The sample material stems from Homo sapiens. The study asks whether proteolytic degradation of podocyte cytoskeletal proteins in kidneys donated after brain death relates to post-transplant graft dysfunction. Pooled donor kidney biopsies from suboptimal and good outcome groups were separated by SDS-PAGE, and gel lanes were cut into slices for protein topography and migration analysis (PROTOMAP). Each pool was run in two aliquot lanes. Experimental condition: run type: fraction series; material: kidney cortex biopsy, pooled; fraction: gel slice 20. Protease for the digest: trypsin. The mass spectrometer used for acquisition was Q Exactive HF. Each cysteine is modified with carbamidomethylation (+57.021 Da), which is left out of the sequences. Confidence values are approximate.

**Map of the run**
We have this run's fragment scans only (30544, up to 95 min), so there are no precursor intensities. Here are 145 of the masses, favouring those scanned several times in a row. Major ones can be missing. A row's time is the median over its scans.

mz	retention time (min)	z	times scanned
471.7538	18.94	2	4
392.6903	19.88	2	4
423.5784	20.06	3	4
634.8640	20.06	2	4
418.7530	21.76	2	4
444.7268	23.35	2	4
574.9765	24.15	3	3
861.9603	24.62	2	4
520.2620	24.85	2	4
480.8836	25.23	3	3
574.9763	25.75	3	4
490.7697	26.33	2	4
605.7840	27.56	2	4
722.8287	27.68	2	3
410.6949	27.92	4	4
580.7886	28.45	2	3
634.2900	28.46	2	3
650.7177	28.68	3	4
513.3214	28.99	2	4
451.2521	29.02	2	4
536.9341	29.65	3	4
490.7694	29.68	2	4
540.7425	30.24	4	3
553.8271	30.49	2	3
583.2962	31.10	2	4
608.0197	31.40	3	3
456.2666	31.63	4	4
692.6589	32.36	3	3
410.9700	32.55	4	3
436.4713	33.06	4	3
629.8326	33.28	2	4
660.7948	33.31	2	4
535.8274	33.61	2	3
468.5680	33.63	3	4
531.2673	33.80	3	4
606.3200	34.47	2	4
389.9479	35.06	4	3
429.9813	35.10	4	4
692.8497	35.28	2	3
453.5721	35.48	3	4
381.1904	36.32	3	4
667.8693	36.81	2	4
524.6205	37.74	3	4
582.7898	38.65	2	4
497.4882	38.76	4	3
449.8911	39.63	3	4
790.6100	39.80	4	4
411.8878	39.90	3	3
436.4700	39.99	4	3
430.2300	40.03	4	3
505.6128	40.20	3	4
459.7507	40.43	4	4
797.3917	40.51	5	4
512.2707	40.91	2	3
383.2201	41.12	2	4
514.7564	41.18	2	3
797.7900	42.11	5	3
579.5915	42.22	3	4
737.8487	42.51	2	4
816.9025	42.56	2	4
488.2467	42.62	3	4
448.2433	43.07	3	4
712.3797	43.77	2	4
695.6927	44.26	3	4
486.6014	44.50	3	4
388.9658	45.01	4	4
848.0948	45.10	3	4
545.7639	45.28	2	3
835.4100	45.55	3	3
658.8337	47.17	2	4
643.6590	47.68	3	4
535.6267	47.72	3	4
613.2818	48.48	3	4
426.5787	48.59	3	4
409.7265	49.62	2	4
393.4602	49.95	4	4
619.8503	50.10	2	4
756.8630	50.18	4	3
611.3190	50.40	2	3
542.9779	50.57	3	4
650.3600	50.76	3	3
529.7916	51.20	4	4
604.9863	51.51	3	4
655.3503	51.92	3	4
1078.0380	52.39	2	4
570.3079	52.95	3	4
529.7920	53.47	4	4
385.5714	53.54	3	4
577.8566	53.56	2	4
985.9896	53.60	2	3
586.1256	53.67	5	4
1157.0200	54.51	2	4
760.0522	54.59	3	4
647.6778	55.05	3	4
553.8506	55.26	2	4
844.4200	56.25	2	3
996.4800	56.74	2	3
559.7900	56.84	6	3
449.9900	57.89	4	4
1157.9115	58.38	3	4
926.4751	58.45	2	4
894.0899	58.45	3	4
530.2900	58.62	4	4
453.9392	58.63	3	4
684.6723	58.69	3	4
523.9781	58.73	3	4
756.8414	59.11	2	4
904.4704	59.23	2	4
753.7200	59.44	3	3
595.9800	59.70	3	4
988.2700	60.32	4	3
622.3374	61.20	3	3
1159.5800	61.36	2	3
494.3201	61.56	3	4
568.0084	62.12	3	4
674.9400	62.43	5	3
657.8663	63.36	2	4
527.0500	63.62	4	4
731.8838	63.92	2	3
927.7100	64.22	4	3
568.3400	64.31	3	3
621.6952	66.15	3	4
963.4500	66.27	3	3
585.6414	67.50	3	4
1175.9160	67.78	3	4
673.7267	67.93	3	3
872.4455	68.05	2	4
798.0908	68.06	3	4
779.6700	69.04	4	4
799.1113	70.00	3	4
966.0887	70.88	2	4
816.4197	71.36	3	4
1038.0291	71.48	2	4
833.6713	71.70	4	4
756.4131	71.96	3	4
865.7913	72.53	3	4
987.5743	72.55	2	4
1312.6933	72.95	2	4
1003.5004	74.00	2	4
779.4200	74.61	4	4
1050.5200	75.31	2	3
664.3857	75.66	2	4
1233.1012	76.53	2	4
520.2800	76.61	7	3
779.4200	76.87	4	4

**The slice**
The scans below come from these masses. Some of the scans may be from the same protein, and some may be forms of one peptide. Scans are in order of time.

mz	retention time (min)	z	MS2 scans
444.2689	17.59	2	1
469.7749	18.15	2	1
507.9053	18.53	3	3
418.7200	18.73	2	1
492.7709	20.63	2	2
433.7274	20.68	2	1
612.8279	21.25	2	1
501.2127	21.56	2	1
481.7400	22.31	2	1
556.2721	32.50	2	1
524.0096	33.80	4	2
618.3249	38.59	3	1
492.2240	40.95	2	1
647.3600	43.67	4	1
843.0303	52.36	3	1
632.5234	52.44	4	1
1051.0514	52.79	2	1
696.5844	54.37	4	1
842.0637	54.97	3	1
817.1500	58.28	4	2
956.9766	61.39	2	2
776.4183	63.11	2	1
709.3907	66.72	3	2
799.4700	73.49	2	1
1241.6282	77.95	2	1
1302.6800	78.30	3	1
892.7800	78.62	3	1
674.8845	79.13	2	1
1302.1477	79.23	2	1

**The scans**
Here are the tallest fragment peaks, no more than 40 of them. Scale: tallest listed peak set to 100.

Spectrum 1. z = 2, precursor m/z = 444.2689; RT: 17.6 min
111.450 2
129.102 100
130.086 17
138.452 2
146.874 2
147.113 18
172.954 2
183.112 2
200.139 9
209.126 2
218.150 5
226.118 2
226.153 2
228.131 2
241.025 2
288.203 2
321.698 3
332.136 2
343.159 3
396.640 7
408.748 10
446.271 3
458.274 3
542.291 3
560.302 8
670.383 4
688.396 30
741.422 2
Annotation:
* 129.102 = y1-H2O+
* 688.396 = y6+
* 147.113 = y1+
* 130.086 = y1-NH3+
* 408.748 = y7++
* 200.139 = b2+
* 560.302 = y5+
* 218.150 = y2+
* 670.383 = b6+
* 542.291 = y5-H2O+
* 343.159 = int. DNL
* 741.422 = b7+
* 228.131 = int. NL
* 183.112 = b2-NH3+
Proposed peptide: AKKDNLAK, probability 90%
Protein: Ras-related protein Rab-35 (RAB35, Q15286)

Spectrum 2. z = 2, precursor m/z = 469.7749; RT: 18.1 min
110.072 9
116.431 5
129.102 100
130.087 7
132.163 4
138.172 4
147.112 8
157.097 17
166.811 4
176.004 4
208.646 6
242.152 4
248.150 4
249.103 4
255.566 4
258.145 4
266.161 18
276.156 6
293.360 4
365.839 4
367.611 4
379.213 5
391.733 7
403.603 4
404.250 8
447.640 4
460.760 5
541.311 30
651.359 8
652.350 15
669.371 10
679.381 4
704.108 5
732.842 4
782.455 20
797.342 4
Annotation:
* 129.102 = a2+
* 541.311 = y4+
* 782.455 = y6+
* 266.161 = int. HK
* 157.097 = b2+
* 652.350 = y5-NH3+
* 669.371 = y5+
* 110.072 = immonium H
* 147.112 = y1+
* 404.250 = y3+
* 651.359 = y5-H2O+
* 391.733 = y6++
* 130.087 = y1-NH3+
* 276.156 = y2+
* 379.213 = int. IQH
* 258.145 = y2-H2O+
* 242.152 = int. IQ
Proposed peptide: GVIQHKEK, probability 99%
Protein: Ubiquitin-fold modifier-conjugating enzyme 1 (UFC1, Q9Y3C8)

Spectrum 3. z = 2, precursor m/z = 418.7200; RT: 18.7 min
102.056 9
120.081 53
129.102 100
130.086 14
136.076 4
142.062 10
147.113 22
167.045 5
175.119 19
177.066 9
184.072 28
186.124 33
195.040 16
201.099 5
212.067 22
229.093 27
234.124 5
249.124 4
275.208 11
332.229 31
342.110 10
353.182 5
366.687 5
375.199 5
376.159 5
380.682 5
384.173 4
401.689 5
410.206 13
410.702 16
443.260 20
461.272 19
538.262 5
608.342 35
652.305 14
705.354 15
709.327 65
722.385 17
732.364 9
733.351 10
Annotation:
* 129.102 = y1-H2O+
* 120.081 = immonium F
* 608.342 = y5+
* 332.229 = y3+
* 229.093 = b2+
* 147.113 = y1+
* 212.067 = b2-NH3+
* 443.260 = y4-H2O+
* 461.272 = y4+
* 722.385 = y6+
* 705.354 = y6-NH3+
* 130.086 = y1-NH3+
* 410.206 = precursor-NH3++
* 275.208 = y2+
* 102.056 = immonium E
* 376.159 = b3+
* 201.099 = a2+
* 353.182 = y6-NH3++
Proposed peptide: NNFEGKK, probability 90%
Protein: Molybdopterin synthase catalytic subunit (MOCS2, O96007)
Further peaks fit a co-eluting peptide: KGNYAER (2+, m/z 419.21): y1+ 175.119, b2+ 186.124, y3+ 375.199, y4+ 538.262, y5+ 652.305, y6+ 709.327

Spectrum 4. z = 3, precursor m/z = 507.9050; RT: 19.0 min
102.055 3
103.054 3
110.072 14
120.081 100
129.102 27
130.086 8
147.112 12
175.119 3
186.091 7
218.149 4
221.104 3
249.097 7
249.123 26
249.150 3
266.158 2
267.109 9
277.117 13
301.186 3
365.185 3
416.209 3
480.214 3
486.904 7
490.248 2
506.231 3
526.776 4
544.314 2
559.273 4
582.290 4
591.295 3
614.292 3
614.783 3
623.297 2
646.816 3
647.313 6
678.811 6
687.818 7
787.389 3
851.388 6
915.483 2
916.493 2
Annotation:
* 120.081 = immonium F
* 129.102 = y1-H2O+
* 249.123 = a2+
* 110.072 = immonium H
* 277.117 = b2+
* 147.112 = y1+
* 267.109 = int. EH
* 130.086 = y1-NH3+
* 249.097 = int. EH-H2O
* 687.818 = y11++
* 851.388 = y7+
* 678.811 = y11-H2O++
* 218.149 = y2+
* 102.055 = immonium E
* 614.783 = y10-NH3++
* 591.295 = y10-CH4SO++
* 614.292 = y10-H2O++
* 301.186 = y3-CH4SO+
* 365.185 = y3+
* 480.214 = y4+
* 787.389 = y7-CH4SO+
* 623.297 = y10++
* 916.493 = y8-CH4SO+ iso1
* 915.483 = y8-CH4SO+
* 490.248 = y8++
* 266.158 = int. HK
Proposed peptide: FEEHKNEKDM[+15.9949]AK, probability 99%
Protein: NADH dehydrogenase [ubiquinone] 1 beta subcomplex subunit 9 (NDUFB9, Q9Y6M9)

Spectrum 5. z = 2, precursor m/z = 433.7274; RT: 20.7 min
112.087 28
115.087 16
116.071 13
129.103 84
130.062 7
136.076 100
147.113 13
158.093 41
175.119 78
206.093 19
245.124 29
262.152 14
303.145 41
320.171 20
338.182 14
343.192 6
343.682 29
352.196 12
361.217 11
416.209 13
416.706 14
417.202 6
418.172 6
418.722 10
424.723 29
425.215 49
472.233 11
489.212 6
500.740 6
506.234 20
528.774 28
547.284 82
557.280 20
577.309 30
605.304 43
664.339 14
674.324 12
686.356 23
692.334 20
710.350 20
Annotation:
* 136.076 = immonium Y
* 547.284 = y5+
* 175.119 = y1+
* 425.215 = precursor-NH3++
* 605.304 = b5+
* 158.093 = y1-NH3+
* 303.145 = b2-NH3+
* 577.309 = a5+
* 245.124 = y2-NH3+
* 424.723 = precursor-H2O++
* 343.682 = y6-NH3++
* 112.087 = immonium R-NH3
* 686.356 = y6-NH3+
* 692.334 = b6+
* 506.234 = b4+
* 320.171 = b2+
* 262.152 = y2+
* 664.339 = a6+
* 352.196 = y6++
* 674.324 = b6-H2O+
* 361.217 = y3+
* 343.192 = y6-H2O++
* 418.172 = b3-NH3+
* 489.212 = b4-NH3+
Proposed peptide: YRDAVSR, probability 95%
Protein: Tetratricopeptide repeat protein 9C (TTC9C, Q8N5M4)

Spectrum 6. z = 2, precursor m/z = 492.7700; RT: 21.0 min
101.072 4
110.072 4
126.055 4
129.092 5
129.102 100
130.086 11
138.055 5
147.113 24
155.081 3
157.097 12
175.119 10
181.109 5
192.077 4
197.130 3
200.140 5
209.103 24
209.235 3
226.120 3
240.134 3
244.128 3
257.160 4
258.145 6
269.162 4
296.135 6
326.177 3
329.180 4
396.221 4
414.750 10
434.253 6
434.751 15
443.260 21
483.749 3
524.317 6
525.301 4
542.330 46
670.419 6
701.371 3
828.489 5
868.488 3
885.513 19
Annotation: no ion series assigned
Proposed peptide: not identified

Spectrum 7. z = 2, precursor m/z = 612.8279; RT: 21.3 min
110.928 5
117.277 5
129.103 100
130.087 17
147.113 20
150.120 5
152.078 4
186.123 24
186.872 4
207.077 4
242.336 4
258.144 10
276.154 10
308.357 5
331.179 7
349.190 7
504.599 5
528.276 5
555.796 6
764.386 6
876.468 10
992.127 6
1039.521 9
Annotation:
* 129.103 = y1-H2O+
* 186.123 = b2+
* 147.113 = y1+
* 130.087 = y1-NH3+
* 876.468 = y7+
* 258.144 = y2-H2O+
* 276.154 = y2+
* 1039.521 = y8+
* 331.179 = b3-H2O+
* 349.190 = b3+
Proposed peptide: GKYKEETIEK, probability 90%
Protein: Large ribosomal subunit protein uL24 (RPL26, P61254)

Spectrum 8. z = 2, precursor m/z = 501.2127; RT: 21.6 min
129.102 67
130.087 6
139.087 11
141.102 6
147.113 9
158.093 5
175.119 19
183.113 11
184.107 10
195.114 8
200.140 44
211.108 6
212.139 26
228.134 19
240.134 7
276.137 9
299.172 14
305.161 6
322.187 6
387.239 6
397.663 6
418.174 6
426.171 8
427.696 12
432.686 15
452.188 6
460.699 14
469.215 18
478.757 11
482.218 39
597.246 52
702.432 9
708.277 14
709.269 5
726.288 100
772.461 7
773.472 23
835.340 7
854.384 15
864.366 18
Annotation:
* 726.288 = y5+
* 597.246 = y4+
* 482.218 = y3+
* 212.139 = b2-CH4SO+
* 175.119 = y1+
* 469.215 = precursor-CH4SO++
* 854.384 = y6+
* 708.277 = y5-H2O+
* 427.696 = y6++
* 276.137 = b2+
* 305.161 = y2-NH3+
* 322.187 = y2+
* 158.093 = y1-NH3+
Proposed peptide: M[+15.9949]KEDCFR, probability 99%
Protein: Dipeptidyl peptidase 1 (CTSC, P53634)

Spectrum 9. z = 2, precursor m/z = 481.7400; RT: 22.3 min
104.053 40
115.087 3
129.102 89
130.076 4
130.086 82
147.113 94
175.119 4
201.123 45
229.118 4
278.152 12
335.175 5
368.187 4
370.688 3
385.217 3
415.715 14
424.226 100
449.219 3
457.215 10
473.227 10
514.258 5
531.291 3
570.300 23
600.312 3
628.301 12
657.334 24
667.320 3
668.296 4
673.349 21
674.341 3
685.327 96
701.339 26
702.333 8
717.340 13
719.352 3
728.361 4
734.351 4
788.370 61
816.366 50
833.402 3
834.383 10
Annotation:
* 424.226 = y7++
* 685.327 = b6+
* 147.113 = y1+
* 129.102 = y1-H2O+
* 130.086 = y1-NH3+
* 788.370 = a7+
* 816.366 = b7+
* 201.123 = a2+
* 104.053 = immonium M
* 657.334 = a6+
* 415.715 = y7-NH3++
* 717.340 = y6-NH3+
* 628.301 = b5+
* 278.152 = y2+
* 473.227 = precursor-NH3++
* 457.215 = int. RENG
* 335.175 = y3+
* 514.258 = b4+
* 368.187 = b3-NH3+
* 734.351 = y6+
* 668.296 = b6-NH3+
* 229.118 = b2+
* 385.217 = b3+
* 449.219 = y4+
* 600.312 = a5+
* 667.320 = b6-H2O+
Proposed peptide: DIRENGMK, probability 99%
Protein: Ribulose-phosphate 3-epimerase (RPE, Q96AT9) (or a close relative)

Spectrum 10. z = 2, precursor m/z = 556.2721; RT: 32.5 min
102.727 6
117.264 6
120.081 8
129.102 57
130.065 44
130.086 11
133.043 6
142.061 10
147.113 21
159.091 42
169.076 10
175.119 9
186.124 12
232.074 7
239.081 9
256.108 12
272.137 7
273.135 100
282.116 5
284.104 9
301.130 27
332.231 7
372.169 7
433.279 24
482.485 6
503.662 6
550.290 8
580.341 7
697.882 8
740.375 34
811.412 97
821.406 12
Annotation:
* 273.135 = a2+
* 811.412 = y7+
* 129.102 = y1-H2O+
* 159.091 = immonium W
* 740.375 = y6+
* 301.130 = b2+
* 433.279 = y4+
* 147.113 = y1+
* 186.124 = int. GK
* 130.086 = y1-NH3+
* 284.104 = b2-NH3+
* 120.081 = immonium F
* 332.231 = y3+
* 232.074 = int. AC
* 372.169 = b3+
* 580.341 = y5+
* 133.043 = immonium C(cam)
Proposed peptide: NWACFTGKK, probability 99%
Protein: Dipeptidyl peptidase 1 (CTSC, P53634)

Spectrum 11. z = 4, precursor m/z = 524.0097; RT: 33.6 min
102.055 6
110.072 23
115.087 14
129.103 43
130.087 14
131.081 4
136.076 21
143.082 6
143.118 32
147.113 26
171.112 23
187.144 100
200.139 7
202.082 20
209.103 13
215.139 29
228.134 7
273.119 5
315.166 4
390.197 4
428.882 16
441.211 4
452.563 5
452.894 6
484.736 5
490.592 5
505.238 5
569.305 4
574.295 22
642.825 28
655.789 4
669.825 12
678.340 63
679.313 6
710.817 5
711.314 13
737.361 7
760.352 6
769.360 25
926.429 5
Annotation:
* 143.118 = a2+
* 147.113 = y1+
* 769.360 = y12++
* 110.072 = immonium H
* 171.112 = b2+
* 130.087 = y1-NH3+
* 711.314 = y11-NH3++
* 760.352 = y12-H2O++
* 710.817 = y11-H2O++
* 926.429 = y15++
* 569.305 = y4+
* 441.211 = y3+
* 655.789 = y10++
Proposed peptide: VAASNIVQMKDDHDKM[+15.9949]FK, probability 85%
Protein: Proteasome subunit beta type-2 (PSMB2, P49721)

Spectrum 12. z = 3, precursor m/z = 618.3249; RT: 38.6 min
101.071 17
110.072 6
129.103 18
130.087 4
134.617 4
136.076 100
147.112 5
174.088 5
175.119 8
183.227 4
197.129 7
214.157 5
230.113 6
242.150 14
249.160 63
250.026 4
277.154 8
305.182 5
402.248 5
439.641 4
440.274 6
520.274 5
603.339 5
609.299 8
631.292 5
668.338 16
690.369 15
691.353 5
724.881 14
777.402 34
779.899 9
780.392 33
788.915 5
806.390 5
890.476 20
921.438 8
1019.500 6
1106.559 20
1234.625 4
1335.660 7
Annotation:
* 136.076 = immonium Y
* 249.160 = a2+
* 777.402 = y6+
* 780.392 = y13-NH3++
* 890.476 = y7+
* 1106.559 = y9+
* 129.103 = y1-H2O+
* 101.071 = immonium Q
* 668.338 = y11++
* 690.369 = y5+
* 724.881 = y12++
* 242.150 = int. LQ
* 779.899 = y13-H2O++
* 277.154 = b2+
* 609.299 = y10-NH3++
* 1335.660 = y11+
* 230.113 = int. TQ
* 440.274 = y3+
* 110.072 = immonium H
* 147.112 = y1+
* 788.915 = y13++
* 603.339 = y4+
* 214.157 = int. LQ-CO
* 130.087 = y1-NH3+
* 1234.625 = y10+
Proposed peptide: YLQLTQSELSSYHRK, probability 99%
Protein: Tetratricopeptide repeat protein 9C (TTC9C, Q8N5M4)

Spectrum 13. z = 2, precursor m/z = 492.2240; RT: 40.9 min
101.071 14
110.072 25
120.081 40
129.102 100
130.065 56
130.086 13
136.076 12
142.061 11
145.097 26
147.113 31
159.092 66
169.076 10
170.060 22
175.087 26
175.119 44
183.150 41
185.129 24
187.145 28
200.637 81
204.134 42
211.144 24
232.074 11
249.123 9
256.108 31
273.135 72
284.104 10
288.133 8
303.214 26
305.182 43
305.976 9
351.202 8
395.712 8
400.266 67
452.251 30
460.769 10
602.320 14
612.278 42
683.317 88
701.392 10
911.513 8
Against scan 10, the neutral mass is about 128.10 Da lighter. Recurring here: that scan's y1+. Moved by the same mass: scan 10's y3+ to 204.134 (y2+ here), y4+ to 305.182 (y3+ here), y5+ to 452.251 (y4+ here), y6+ to 612.278 (y5+ here), y7+ to 683.317 (y6+ here).
Annotation:
* 129.102 = y1-H2O+
* 683.317 = y6+
* 273.135 = a2+
* 159.092 = immonium W
* 305.182 = y3+
* 204.134 = y2+
* 612.278 = y5+
* 120.081 = immonium F
* 147.113 = y1+
* 452.251 = y4+
* 130.086 = y1-NH3+
* 284.104 = b2-NH3+
Proposed peptide: NWACFTGK, probability 99%
Protein: Dipeptidyl peptidase 1 (CTSC, P53634)

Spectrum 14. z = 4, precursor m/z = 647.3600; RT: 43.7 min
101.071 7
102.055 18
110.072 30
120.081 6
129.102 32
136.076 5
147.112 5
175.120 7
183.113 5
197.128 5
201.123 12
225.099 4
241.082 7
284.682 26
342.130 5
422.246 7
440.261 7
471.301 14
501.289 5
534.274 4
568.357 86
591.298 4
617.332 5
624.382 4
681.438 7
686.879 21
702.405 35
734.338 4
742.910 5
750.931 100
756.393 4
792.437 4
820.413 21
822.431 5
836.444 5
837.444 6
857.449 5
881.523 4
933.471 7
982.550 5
Annotation:
* 750.931 = y15++
* 568.357 = y5+
* 702.405 = y14++
* 129.102 = y1-H2O+
* 284.682 = y5++
* 102.055 = a1+
* 471.301 = y4+
* 201.123 = a2+
* 101.071 = immonium Q
* 681.438 = y6+
* 837.444 = b7-H2O+
* 147.112 = y1+
* 857.449 = y17-NH3++
* 982.550 = y9+
* 881.523 = y8+
* 534.274 = b9-H2O++
* 792.437 = y16-H2O++
Proposed peptide: EVKQLQEETPPGGPLTEALPPARK picked at isotope +1, probability 90%
Protein: NADH dehydrogenase [ubiquinone] 1 beta subcomplex subunit 9 (NDUFB9, Q9Y6M9)

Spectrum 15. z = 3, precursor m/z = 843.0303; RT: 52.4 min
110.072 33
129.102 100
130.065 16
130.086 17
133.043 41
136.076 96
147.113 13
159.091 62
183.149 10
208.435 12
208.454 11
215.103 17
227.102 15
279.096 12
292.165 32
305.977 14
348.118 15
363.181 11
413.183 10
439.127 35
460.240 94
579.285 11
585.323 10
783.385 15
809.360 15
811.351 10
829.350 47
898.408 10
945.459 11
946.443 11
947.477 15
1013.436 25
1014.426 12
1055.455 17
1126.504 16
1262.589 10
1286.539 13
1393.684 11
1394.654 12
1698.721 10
Annotation:
* 129.102 = y1-H2O+
* 136.076 = immonium Y
* 460.240 = y4+
* 159.091 = immonium W
* 829.350 = b6+
* 133.043 = immonium C(cam)
* 439.127 = b3+
* 110.072 = immonium H
* 292.165 = int. YK
* 1013.436 = y8+
* 130.086 = y1-NH3+
* 1055.455 = b8+
* 1126.504 = y9+
* 227.102 = int. PE
* 783.385 = y6+
* 147.113 = y1+
* 1286.539 = y10+
* 279.096 = b2+
* 579.285 = y5-H2O+
* 363.181 = y3+
* 811.351 = b6-H2O+
* 898.408 = y7+
* 413.183 = int. PEW
* 1698.721 = y13+
Proposed peptide: YDCYKVPEWCLDDWHPSEK, probability 99%
Protein: NADH dehydrogenase [ubiquinone] 1 beta subcomplex subunit 9 (NDUFB9, Q9Y6M9)

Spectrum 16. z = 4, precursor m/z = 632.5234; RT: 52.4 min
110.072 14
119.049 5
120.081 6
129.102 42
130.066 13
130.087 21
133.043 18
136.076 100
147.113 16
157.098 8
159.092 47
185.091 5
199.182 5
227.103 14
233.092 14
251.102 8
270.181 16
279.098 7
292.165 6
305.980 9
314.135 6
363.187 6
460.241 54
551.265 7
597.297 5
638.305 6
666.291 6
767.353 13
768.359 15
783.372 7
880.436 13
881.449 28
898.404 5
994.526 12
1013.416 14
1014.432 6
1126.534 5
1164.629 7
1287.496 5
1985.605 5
The same neutral mass as scan 15, in a different charge state and at about the same time. Shared peaks include that scan's b2+, y1+, y3+, y4+, y6+, y7+ and y8+.
Annotation:
* 136.076 = immonium Y
* 460.241 = y4+
* 159.092 = immonium W
* 129.102 = y1-H2O+
* 130.087 = y1-NH3+
* 133.043 = immonium C(cam)
* 147.113 = y1+
* 110.072 = immonium H
* 1013.416 = y8+
* 227.103 = int. PE
* 130.066 = y2-NH3++
* 251.102 = a2+
* 157.098 = int. PS-CO
* 279.098 = b2+
* 551.265 = int. CYKV
* 783.372 = y6+
* 314.135 = int. PSE
* 292.165 = int. YK
* 363.187 = y3+
* 597.297 = y5+
* 898.404 = y7+
* 1126.534 = y9+
* 185.091 = int. PS
Proposed peptide: YDCYKVPEWCLDDWHPSEK, probability 99%
Protein: NADH dehydrogenase [ubiquinone] 1 beta subcomplex subunit 9 (NDUFB9, Q9Y6M9)

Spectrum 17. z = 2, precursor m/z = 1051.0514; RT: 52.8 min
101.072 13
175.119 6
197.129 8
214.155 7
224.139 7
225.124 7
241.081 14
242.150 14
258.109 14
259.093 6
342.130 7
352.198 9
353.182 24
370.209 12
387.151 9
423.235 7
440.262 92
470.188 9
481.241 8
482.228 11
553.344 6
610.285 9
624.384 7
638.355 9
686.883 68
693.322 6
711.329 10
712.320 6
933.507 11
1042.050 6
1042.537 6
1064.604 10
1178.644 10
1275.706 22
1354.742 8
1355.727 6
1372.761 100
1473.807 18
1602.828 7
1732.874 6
Annotation:
* 1372.761 = y14+
* 440.262 = y4+
* 686.883 = y14++
* 353.182 = b3-NH3+
* 1275.706 = y13+
* 1473.807 = y15+
* 242.150 = b2+
* 258.109 = int. QE
* 241.081 = int. EE-H2O
* 101.072 = a1+
* 370.209 = b3+
* 482.228 = b4-NH3+
* 1178.644 = y12+
* 711.329 = b6-H2O+
* 1064.604 = y10+
* 352.198 = b3-H2O+
* 610.285 = b5-H2O+
* 387.151 = int. QEE
* 638.355 = y13++
* 1354.742 = y14-H2O+
* 481.241 = b4-H2O+
* 224.139 = b2-H2O+
* 214.155 = a2+
* 225.124 = b2-NH3+
* 624.384 = y6+
* 423.235 = y4-NH3+
* 1042.537 = precursor-NH3++
* 1355.727 = y14-NH3+
* 712.320 = b6-NH3+
* 259.093 = int. EE
* 175.119 = y1+
* 553.344 = y5+
* 1042.050 = precursor-H2O++
Proposed peptide: QLQEETPPGGPLTEALPPAR, probability 99%
Protein: NADH dehydrogenase [ubiquinone] 1 beta subcomplex subunit 9 (NDUFB9, Q9Y6M9)

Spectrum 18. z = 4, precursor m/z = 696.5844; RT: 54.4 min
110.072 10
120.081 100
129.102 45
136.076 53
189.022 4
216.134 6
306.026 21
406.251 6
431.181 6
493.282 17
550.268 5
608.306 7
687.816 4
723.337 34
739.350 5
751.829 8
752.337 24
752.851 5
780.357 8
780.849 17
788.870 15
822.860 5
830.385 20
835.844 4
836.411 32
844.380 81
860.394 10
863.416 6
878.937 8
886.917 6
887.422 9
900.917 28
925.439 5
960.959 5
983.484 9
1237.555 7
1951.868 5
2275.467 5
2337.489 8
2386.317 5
Annotation:
* 120.081 = immonium F
* 844.380 = b13++
* 136.076 = immonium Y
* 129.102 = y1-H2O+
* 723.337 = y6+
* 836.411 = y7+
* 900.917 = b14++
* 493.282 = y4+
* 860.394 = b6+
* 110.072 = immonium H
* 983.484 = y8+
* 751.829 = b11++
* 780.357 = b12++
* 608.306 = y5+
* 1237.555 = b9+
* 406.251 = y3+
* 431.181 = int. LDDS
* 216.134 = int. SK
* 550.268 = b4+
* 687.816 = b10++
Proposed peptide: TREYFYYVDHQGQLFLDDSKMK, probability 99%
Protein: UPF0598 protein C8orf82 (C8orf82, Q6P1X6)

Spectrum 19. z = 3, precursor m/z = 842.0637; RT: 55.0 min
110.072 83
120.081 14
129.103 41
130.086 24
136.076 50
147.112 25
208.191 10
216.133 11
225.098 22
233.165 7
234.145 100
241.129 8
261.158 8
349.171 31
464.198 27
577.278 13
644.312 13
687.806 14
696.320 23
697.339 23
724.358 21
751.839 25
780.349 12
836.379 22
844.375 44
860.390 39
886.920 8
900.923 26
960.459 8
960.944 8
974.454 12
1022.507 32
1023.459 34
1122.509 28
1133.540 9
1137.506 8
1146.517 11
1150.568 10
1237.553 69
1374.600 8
Relative to scan 18, the neutral mass is about 259.14 Da lighter. Shared peaks include that scan's b6+, b9+, b10++, b11++, b12++, b13++ and b14++. Shifted by that mass: scan 18's y3+ to 147.112 (y1+ here), y4+ to 234.145 (y2+ here), y5+ to 349.171 (y3+ here), y6+ to 464.198 (y4+ here), y7+ to 577.278 (y5+ here).
Annotation:
* 234.145 = y2+
* 110.072 = immonium H
* 1237.553 = b9+
* 136.076 = immonium Y
* 844.375 = b13++
* 129.103 = y1-H2O+
* 860.390 = b6+
* 1023.459 = b7+
* 1022.507 = y9+
* 349.171 = y3+
* 1122.509 = b8+
* 464.198 = y4+
* 900.923 = b14++
* 751.839 = b11++
* 147.112 = y1+
* 130.086 = y1-NH3+
* 697.339 = b5+
* 836.379 = precursor-NH3+++
* 724.358 = y6+
* 687.806 = b10++
* 120.081 = immonium F
* 577.278 = y5+
* 644.312 = y11++
* 780.349 = b12++
* 974.454 = b15++
* 216.133 = y2-H2O+
* 1150.568 = y10+
* 1133.540 = y10-NH3+
* 1374.600 = b10+
* 1137.506 = b18-NH3++
* 241.129 = b2-NH3+
* 261.158 = int. LF
* 233.165 = int. LF-CO
Proposed peptide: TREYFYYVDHQGQLFLDDSK, probability 99%
Protein: UPF0598 protein C8orf82 (C8orf82, Q6P1X6)

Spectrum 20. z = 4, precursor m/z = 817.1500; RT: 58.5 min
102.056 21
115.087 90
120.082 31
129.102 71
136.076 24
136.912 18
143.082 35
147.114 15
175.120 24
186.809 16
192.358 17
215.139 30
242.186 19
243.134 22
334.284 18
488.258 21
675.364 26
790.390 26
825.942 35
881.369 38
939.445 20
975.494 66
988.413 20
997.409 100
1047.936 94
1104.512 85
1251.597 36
Annotation: no ion series assigned
Proposed peptide: no peptide assigned

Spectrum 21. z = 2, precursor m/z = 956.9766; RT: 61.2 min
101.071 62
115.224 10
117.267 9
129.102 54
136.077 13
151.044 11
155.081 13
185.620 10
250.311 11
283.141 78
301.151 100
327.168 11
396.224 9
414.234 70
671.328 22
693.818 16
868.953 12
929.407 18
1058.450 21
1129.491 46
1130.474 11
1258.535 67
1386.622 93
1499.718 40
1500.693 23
Annotation:
* 301.151 = b3+
* 1386.622 = y10+
* 283.141 = b3-H2O+
* 414.234 = b4+
* 1258.535 = y9+
* 101.071 = immonium Q
* 1129.491 = y8+
* 1499.718 = y11+
* 671.328 = y4+
* 1058.450 = y7+
* 929.407 = y6+
* 693.818 = y10++
* 155.081 = b2-H2O+
* 136.077 = immonium Y
* 396.224 = b4-H2O+
Proposed peptide: ATQLLKEAEEEFWYR, probability 99%
Protein: NADH dehydrogenase [ubiquinone] 1 beta subcomplex subunit 9 (NDUFB9, Q9Y6M9)

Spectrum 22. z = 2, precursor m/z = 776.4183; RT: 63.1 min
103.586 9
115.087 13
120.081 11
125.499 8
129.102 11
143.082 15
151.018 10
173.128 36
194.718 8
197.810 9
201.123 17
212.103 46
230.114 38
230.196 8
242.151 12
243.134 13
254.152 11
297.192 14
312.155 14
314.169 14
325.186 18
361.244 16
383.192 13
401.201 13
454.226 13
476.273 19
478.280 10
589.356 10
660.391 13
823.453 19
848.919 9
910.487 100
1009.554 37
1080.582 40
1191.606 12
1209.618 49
Annotation:
* 910.487 = y8+
* 1209.618 = y11+
* 212.103 = b3-H2O+
* 1080.582 = y10+
* 230.114 = b3+
* 1009.554 = y9+
* 173.128 = int. SL-CO
* 823.453 = y7+
* 476.273 = y4+
* 325.186 = b4-H2O+
* 201.123 = int. SL
* 361.244 = y3+
* 143.082 = b2+
* 314.169 = int. LEA
* 660.391 = y6+
* 401.201 = int. ASLE
* 454.226 = b5-H2O+
* 243.134 = int. LE
* 115.087 = a2+
* 1191.606 = b12+
* 129.102 = y1-H2O+
* 589.356 = y5+
Proposed peptide: AASLEAVSYAIDTLK, probability 99%
Protein: Molybdopterin synthase catalytic subunit (MOCS2, O96007)

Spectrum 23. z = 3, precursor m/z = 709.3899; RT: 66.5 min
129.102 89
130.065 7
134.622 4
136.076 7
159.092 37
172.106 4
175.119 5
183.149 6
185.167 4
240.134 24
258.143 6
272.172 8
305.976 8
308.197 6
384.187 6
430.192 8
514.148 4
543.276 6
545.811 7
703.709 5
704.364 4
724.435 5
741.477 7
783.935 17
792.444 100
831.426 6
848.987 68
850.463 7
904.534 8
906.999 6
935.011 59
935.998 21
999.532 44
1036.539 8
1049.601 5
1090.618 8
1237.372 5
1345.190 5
Annotation:
* 792.444 = y12++
* 848.987 = y13++
* 935.011 = y15++
* 999.532 = y16++
* 159.092 = immonium W
* 240.134 = b2-H2O+
* 783.935 = y12-NH3++
* 1036.539 = b9+
* 904.534 = y7+
* 272.172 = y2+
* 430.192 = b4+
* 1090.618 = y8+
* 136.076 = immonium Y
* 741.477 = y6+
* 850.463 = b8+
* 545.811 = y8++
* 308.197 = int. LPP
* 543.276 = b5+
* 258.143 = b2+
* 703.709 = precursor-NH3+++
* 175.119 = y1+
Proposed peptide: KEGDLPPLWWYIVTRPR, probability 99%
Protein: NADH dehydrogenase [ubiquinone] 1 beta subcomplex subunit 9 (NDUFB9, Q9Y6M9)

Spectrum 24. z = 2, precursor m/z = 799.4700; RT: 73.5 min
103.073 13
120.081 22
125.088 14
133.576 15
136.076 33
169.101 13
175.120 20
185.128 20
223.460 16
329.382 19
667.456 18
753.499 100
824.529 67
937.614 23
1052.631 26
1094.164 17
Annotation:
* 753.499 = y7+
* 824.529 = y8+
* 1052.631 = y10+
* 937.614 = y9+
* 185.128 = b2+
* 175.120 = y1+
Proposed peptide: LALTM[+15.9949]DLAPLLLAAR, probability 90%
Protein: UPF0598 protein C8orf82 (C8orf82, Q6P1X6)

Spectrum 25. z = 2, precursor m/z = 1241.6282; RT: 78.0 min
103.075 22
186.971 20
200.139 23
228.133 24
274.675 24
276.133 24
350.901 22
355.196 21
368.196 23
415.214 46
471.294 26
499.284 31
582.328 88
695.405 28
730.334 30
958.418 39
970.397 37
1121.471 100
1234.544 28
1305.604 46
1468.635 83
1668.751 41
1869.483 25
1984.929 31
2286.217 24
Annotation:
* 1121.471 = y8+
* 582.328 = b7-H2O+
* 415.214 = y3+
* 1305.604 = y10+
* 1668.751 = y13+
* 958.418 = y7+
* 499.284 = b6+
* 730.334 = y5+
* 1234.544 = y9+
* 695.405 = b8-H2O+
* 471.294 = a6+
* 228.133 = b3+
* 200.139 = a3+
* 368.196 = b5-H2O+
Proposed peptide: GGLTGLTLTSLYALYNNWEHMK, probability 90%
Protein: Mitochondrial import inner membrane translocase subunit Tim23 (TIMM23, O14925)

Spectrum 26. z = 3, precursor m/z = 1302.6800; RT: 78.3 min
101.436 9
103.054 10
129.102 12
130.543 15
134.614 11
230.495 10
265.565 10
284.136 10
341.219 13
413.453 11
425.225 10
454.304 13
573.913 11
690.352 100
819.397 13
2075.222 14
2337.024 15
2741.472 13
Annotation:
* 690.352 = y7+
* 819.397 = y8+
* 341.219 = b4+
* 454.304 = b5+
* 129.102 = a2+
Proposed peptide: VGLAIKPGTSVEYLAPWANQIDMALVM[+15.9949]TVEPGFGGQK picked at isotope +2, probability 25%; else VGLAIKPGTSVEYLAPWANQIDM[+15.9949]ALVMTVEPGFGGQK picked at isotope +2, probability 20%; else VGLAIKPGTSVEYLAPW[+15.9949]ANQIDMALVMTVEPGFGGQK picked at isotope +2, probability 5%
Protein: Ribulose-phosphate 3-epimerase (RPE, Q96AT9), if the peptide is right

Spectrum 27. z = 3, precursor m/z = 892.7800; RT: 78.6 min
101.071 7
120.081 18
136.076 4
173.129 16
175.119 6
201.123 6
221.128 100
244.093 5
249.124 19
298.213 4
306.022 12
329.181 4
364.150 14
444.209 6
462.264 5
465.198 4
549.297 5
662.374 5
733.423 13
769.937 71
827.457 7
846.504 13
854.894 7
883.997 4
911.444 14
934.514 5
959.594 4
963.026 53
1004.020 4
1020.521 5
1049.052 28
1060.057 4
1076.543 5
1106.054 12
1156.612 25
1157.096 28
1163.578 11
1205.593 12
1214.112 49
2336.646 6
Annotation:
* 221.128 = a2+
* 769.937 = y13++
* 963.026 = y17++
* 1214.112 = y22++
* 1049.052 = y19++
* 1157.096 = b21++
* 1156.612 = y21++
* 249.124 = b2+
* 120.081 = immonium F
* 173.129 = int. LS-CO
* 364.150 = b3+
* 846.504 = y8+
* 733.423 = y7+
* 1106.054 = y20++
* 1205.593 = y22-NH3++
* 827.457 = y14++
* 201.123 = int. LS
* 175.119 = y1+
* 934.514 = y16++
* 462.264 = y4+
* 549.297 = y5+
* 662.374 = y6+
* 465.198 = b4+
* 959.594 = y9+
* 298.213 = int. IIA
* 883.997 = y15++
Proposed peptide: TFDTNGDGTIDFREFIIALSVTSR picked at isotope +1, probability 90%; else TFDTN[+0.9840]GDGTIDFREFIIALSVTSR, probability 5%
Protein: Hippocalcin-like protein 1 (HPCAL1, P37235)

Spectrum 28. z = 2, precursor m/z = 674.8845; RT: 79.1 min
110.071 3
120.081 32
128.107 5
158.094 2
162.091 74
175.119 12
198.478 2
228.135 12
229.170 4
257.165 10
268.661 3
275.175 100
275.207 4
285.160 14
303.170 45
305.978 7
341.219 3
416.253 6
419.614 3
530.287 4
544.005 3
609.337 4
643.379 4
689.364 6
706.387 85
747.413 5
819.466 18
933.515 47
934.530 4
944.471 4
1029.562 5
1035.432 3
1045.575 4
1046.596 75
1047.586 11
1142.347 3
Annotation:
* 275.175 = a2+
* 706.387 = y6+
* 1046.596 = y9+
* 162.091 = a1+
* 933.515 = y8+
* 303.170 = b2+
* 120.081 = immonium F
* 819.466 = y7+
* 285.160 = b2-H2O+
* 175.119 = y1+
* 228.135 = int. LN
* 416.253 = b3+
* 689.364 = y6-NH3+
* 1029.562 = y9-NH3+
* 643.379 = b5+
* 609.337 = y5+
* 341.219 = int. ILN
* 158.094 = y1-NH3+
Proposed peptide: [+42.0106]-FILNLPTFSVR, probability 70%
Protein: Proteasome subunit beta type-2 (PSMB2, P49721), if the peptide is right

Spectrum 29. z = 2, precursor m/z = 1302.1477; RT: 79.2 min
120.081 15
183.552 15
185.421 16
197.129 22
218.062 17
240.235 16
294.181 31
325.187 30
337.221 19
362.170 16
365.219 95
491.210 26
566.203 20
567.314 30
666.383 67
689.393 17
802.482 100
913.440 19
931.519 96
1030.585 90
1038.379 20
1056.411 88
Annotation:
* 802.482 = b8+
* 931.519 = b9+
* 365.219 = b4+
* 1030.585 = b10+
* 666.383 = int. PLNLEV
* 294.181 = b3+
* 567.314 = int. PLNLE
* 325.187 = int. PLN
* 491.210 = int. PTYE
* 197.129 = b2+
* 337.221 = a4+
* 689.393 = b7+
* 362.170 = int. PTY
* 120.081 = immonium F
Proposed peptide: [+26.0157]-LGPAPLNLEVPTYEFTSDDMVIVG, probability 40%
Protein: Cytochrome b-c1 complex subunit Rieske, mitochondrial (UQCRFS1, P47985), if the peptide is right

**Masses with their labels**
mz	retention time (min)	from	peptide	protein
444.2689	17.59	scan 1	AKKDNLAK	RAB35
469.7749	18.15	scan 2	GVIQHKEK	UFC1
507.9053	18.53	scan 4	FEEHKNEKDM[+15.9949]AK	NDUFB9
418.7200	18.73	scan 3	NNFEGKK	MOCS2
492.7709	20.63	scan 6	unassigned	-
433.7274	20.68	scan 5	YRDAVSR	TTC9C
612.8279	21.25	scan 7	GKYKEETIEK	RPL26
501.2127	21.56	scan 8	M[+15.9949]KEDCFR	CTSC
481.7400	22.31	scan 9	DIRENGMK	RPE (or a close relative)
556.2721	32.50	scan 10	NWACFTGKK	CTSC
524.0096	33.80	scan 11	VAASNIVQMKDDHDKM[+15.9949]FK	PSMB2
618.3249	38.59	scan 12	YLQLTQSELSSYHRK	TTC9C
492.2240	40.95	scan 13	NWACFTGK	CTSC
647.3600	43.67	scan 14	EVKQLQEETPPGGPLTEALPPARK picked at isotope +1	NDUFB9
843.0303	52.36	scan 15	YDCYKVPEWCLDDWHPSEK	NDUFB9
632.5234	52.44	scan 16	YDCYKVPEWCLDDWHPSEK	NDUFB9
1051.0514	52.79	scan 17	QLQEETPPGGPLTEALPPAR	NDUFB9
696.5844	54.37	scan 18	TREYFYYVDHQGQLFLDDSKMK	C8orf82
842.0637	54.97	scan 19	TREYFYYVDHQGQLFLDDSK	C8orf82
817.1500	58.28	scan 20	unassigned	-
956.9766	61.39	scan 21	ATQLLKEAEEEFWYR	NDUFB9
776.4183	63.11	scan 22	AASLEAVSYAIDTLK	MOCS2
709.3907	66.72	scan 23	KEGDLPPLWWYIVTRPR	NDUFB9
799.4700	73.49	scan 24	LALTM[+15.9949]DLAPLLLAAR	C8orf82
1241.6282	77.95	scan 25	GGLTGLTLTSLYALYNNWEHMK	TIMM23
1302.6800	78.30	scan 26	VGLAIKPGTSVEYLAPWANQIDMALVM[+15.9949]TVEPGFGGQK picked at isotope +2 (only a guess)	RPE, if the peptide is right
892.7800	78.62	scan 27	TFDTNGDGTIDFREFIIALSVTSR picked at isotope +1	HPCAL1
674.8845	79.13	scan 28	[+42.0106]-FILNLPTFSVR (uncertain)	PSMB2, if the peptide is right
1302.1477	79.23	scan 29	[+26.0157]-LGPAPLNLEVPTYEFTSDDMVIVG (only a guess)	UQCRFS1, if the peptide is right

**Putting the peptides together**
- Scans 3 and 22: 2 peptides of Molybdopterin synthase catalytic subunit (MOCS2, O96007). These scans cover residues 80-86 and 145-159 of its 188 residues.
- Scans 4, 14, 15, 16, 17, 21 and 23: 6 peptides of NADH dehydrogenase [ubiquinone] 1 beta subcomplex subunit 9 (NDUFB9, Q9Y6M9). These scans cover residues 48-74, 94-112 and 136-175 of its 179 residues.
- Scans 5 and 12: 2 peptides of Tetratricopeptide repeat protein 9C (TTC9C, Q8N5M4). These scans cover residues 24-30 and 147-161 of its 171 residues.
- Scans 8, 10 and 13: 3 peptides of Dipeptidyl peptidase 1 (CTSC, P53634). These scans cover residues 133-141 and 333-339 of its 463 residues.
- Scans 18, 19 and 24: 3 peptides of UPF0598 protein C8orf82 (C8orf82, Q6P1X6). These scans cover residues 40-61 and 200-214 of its 216 residues.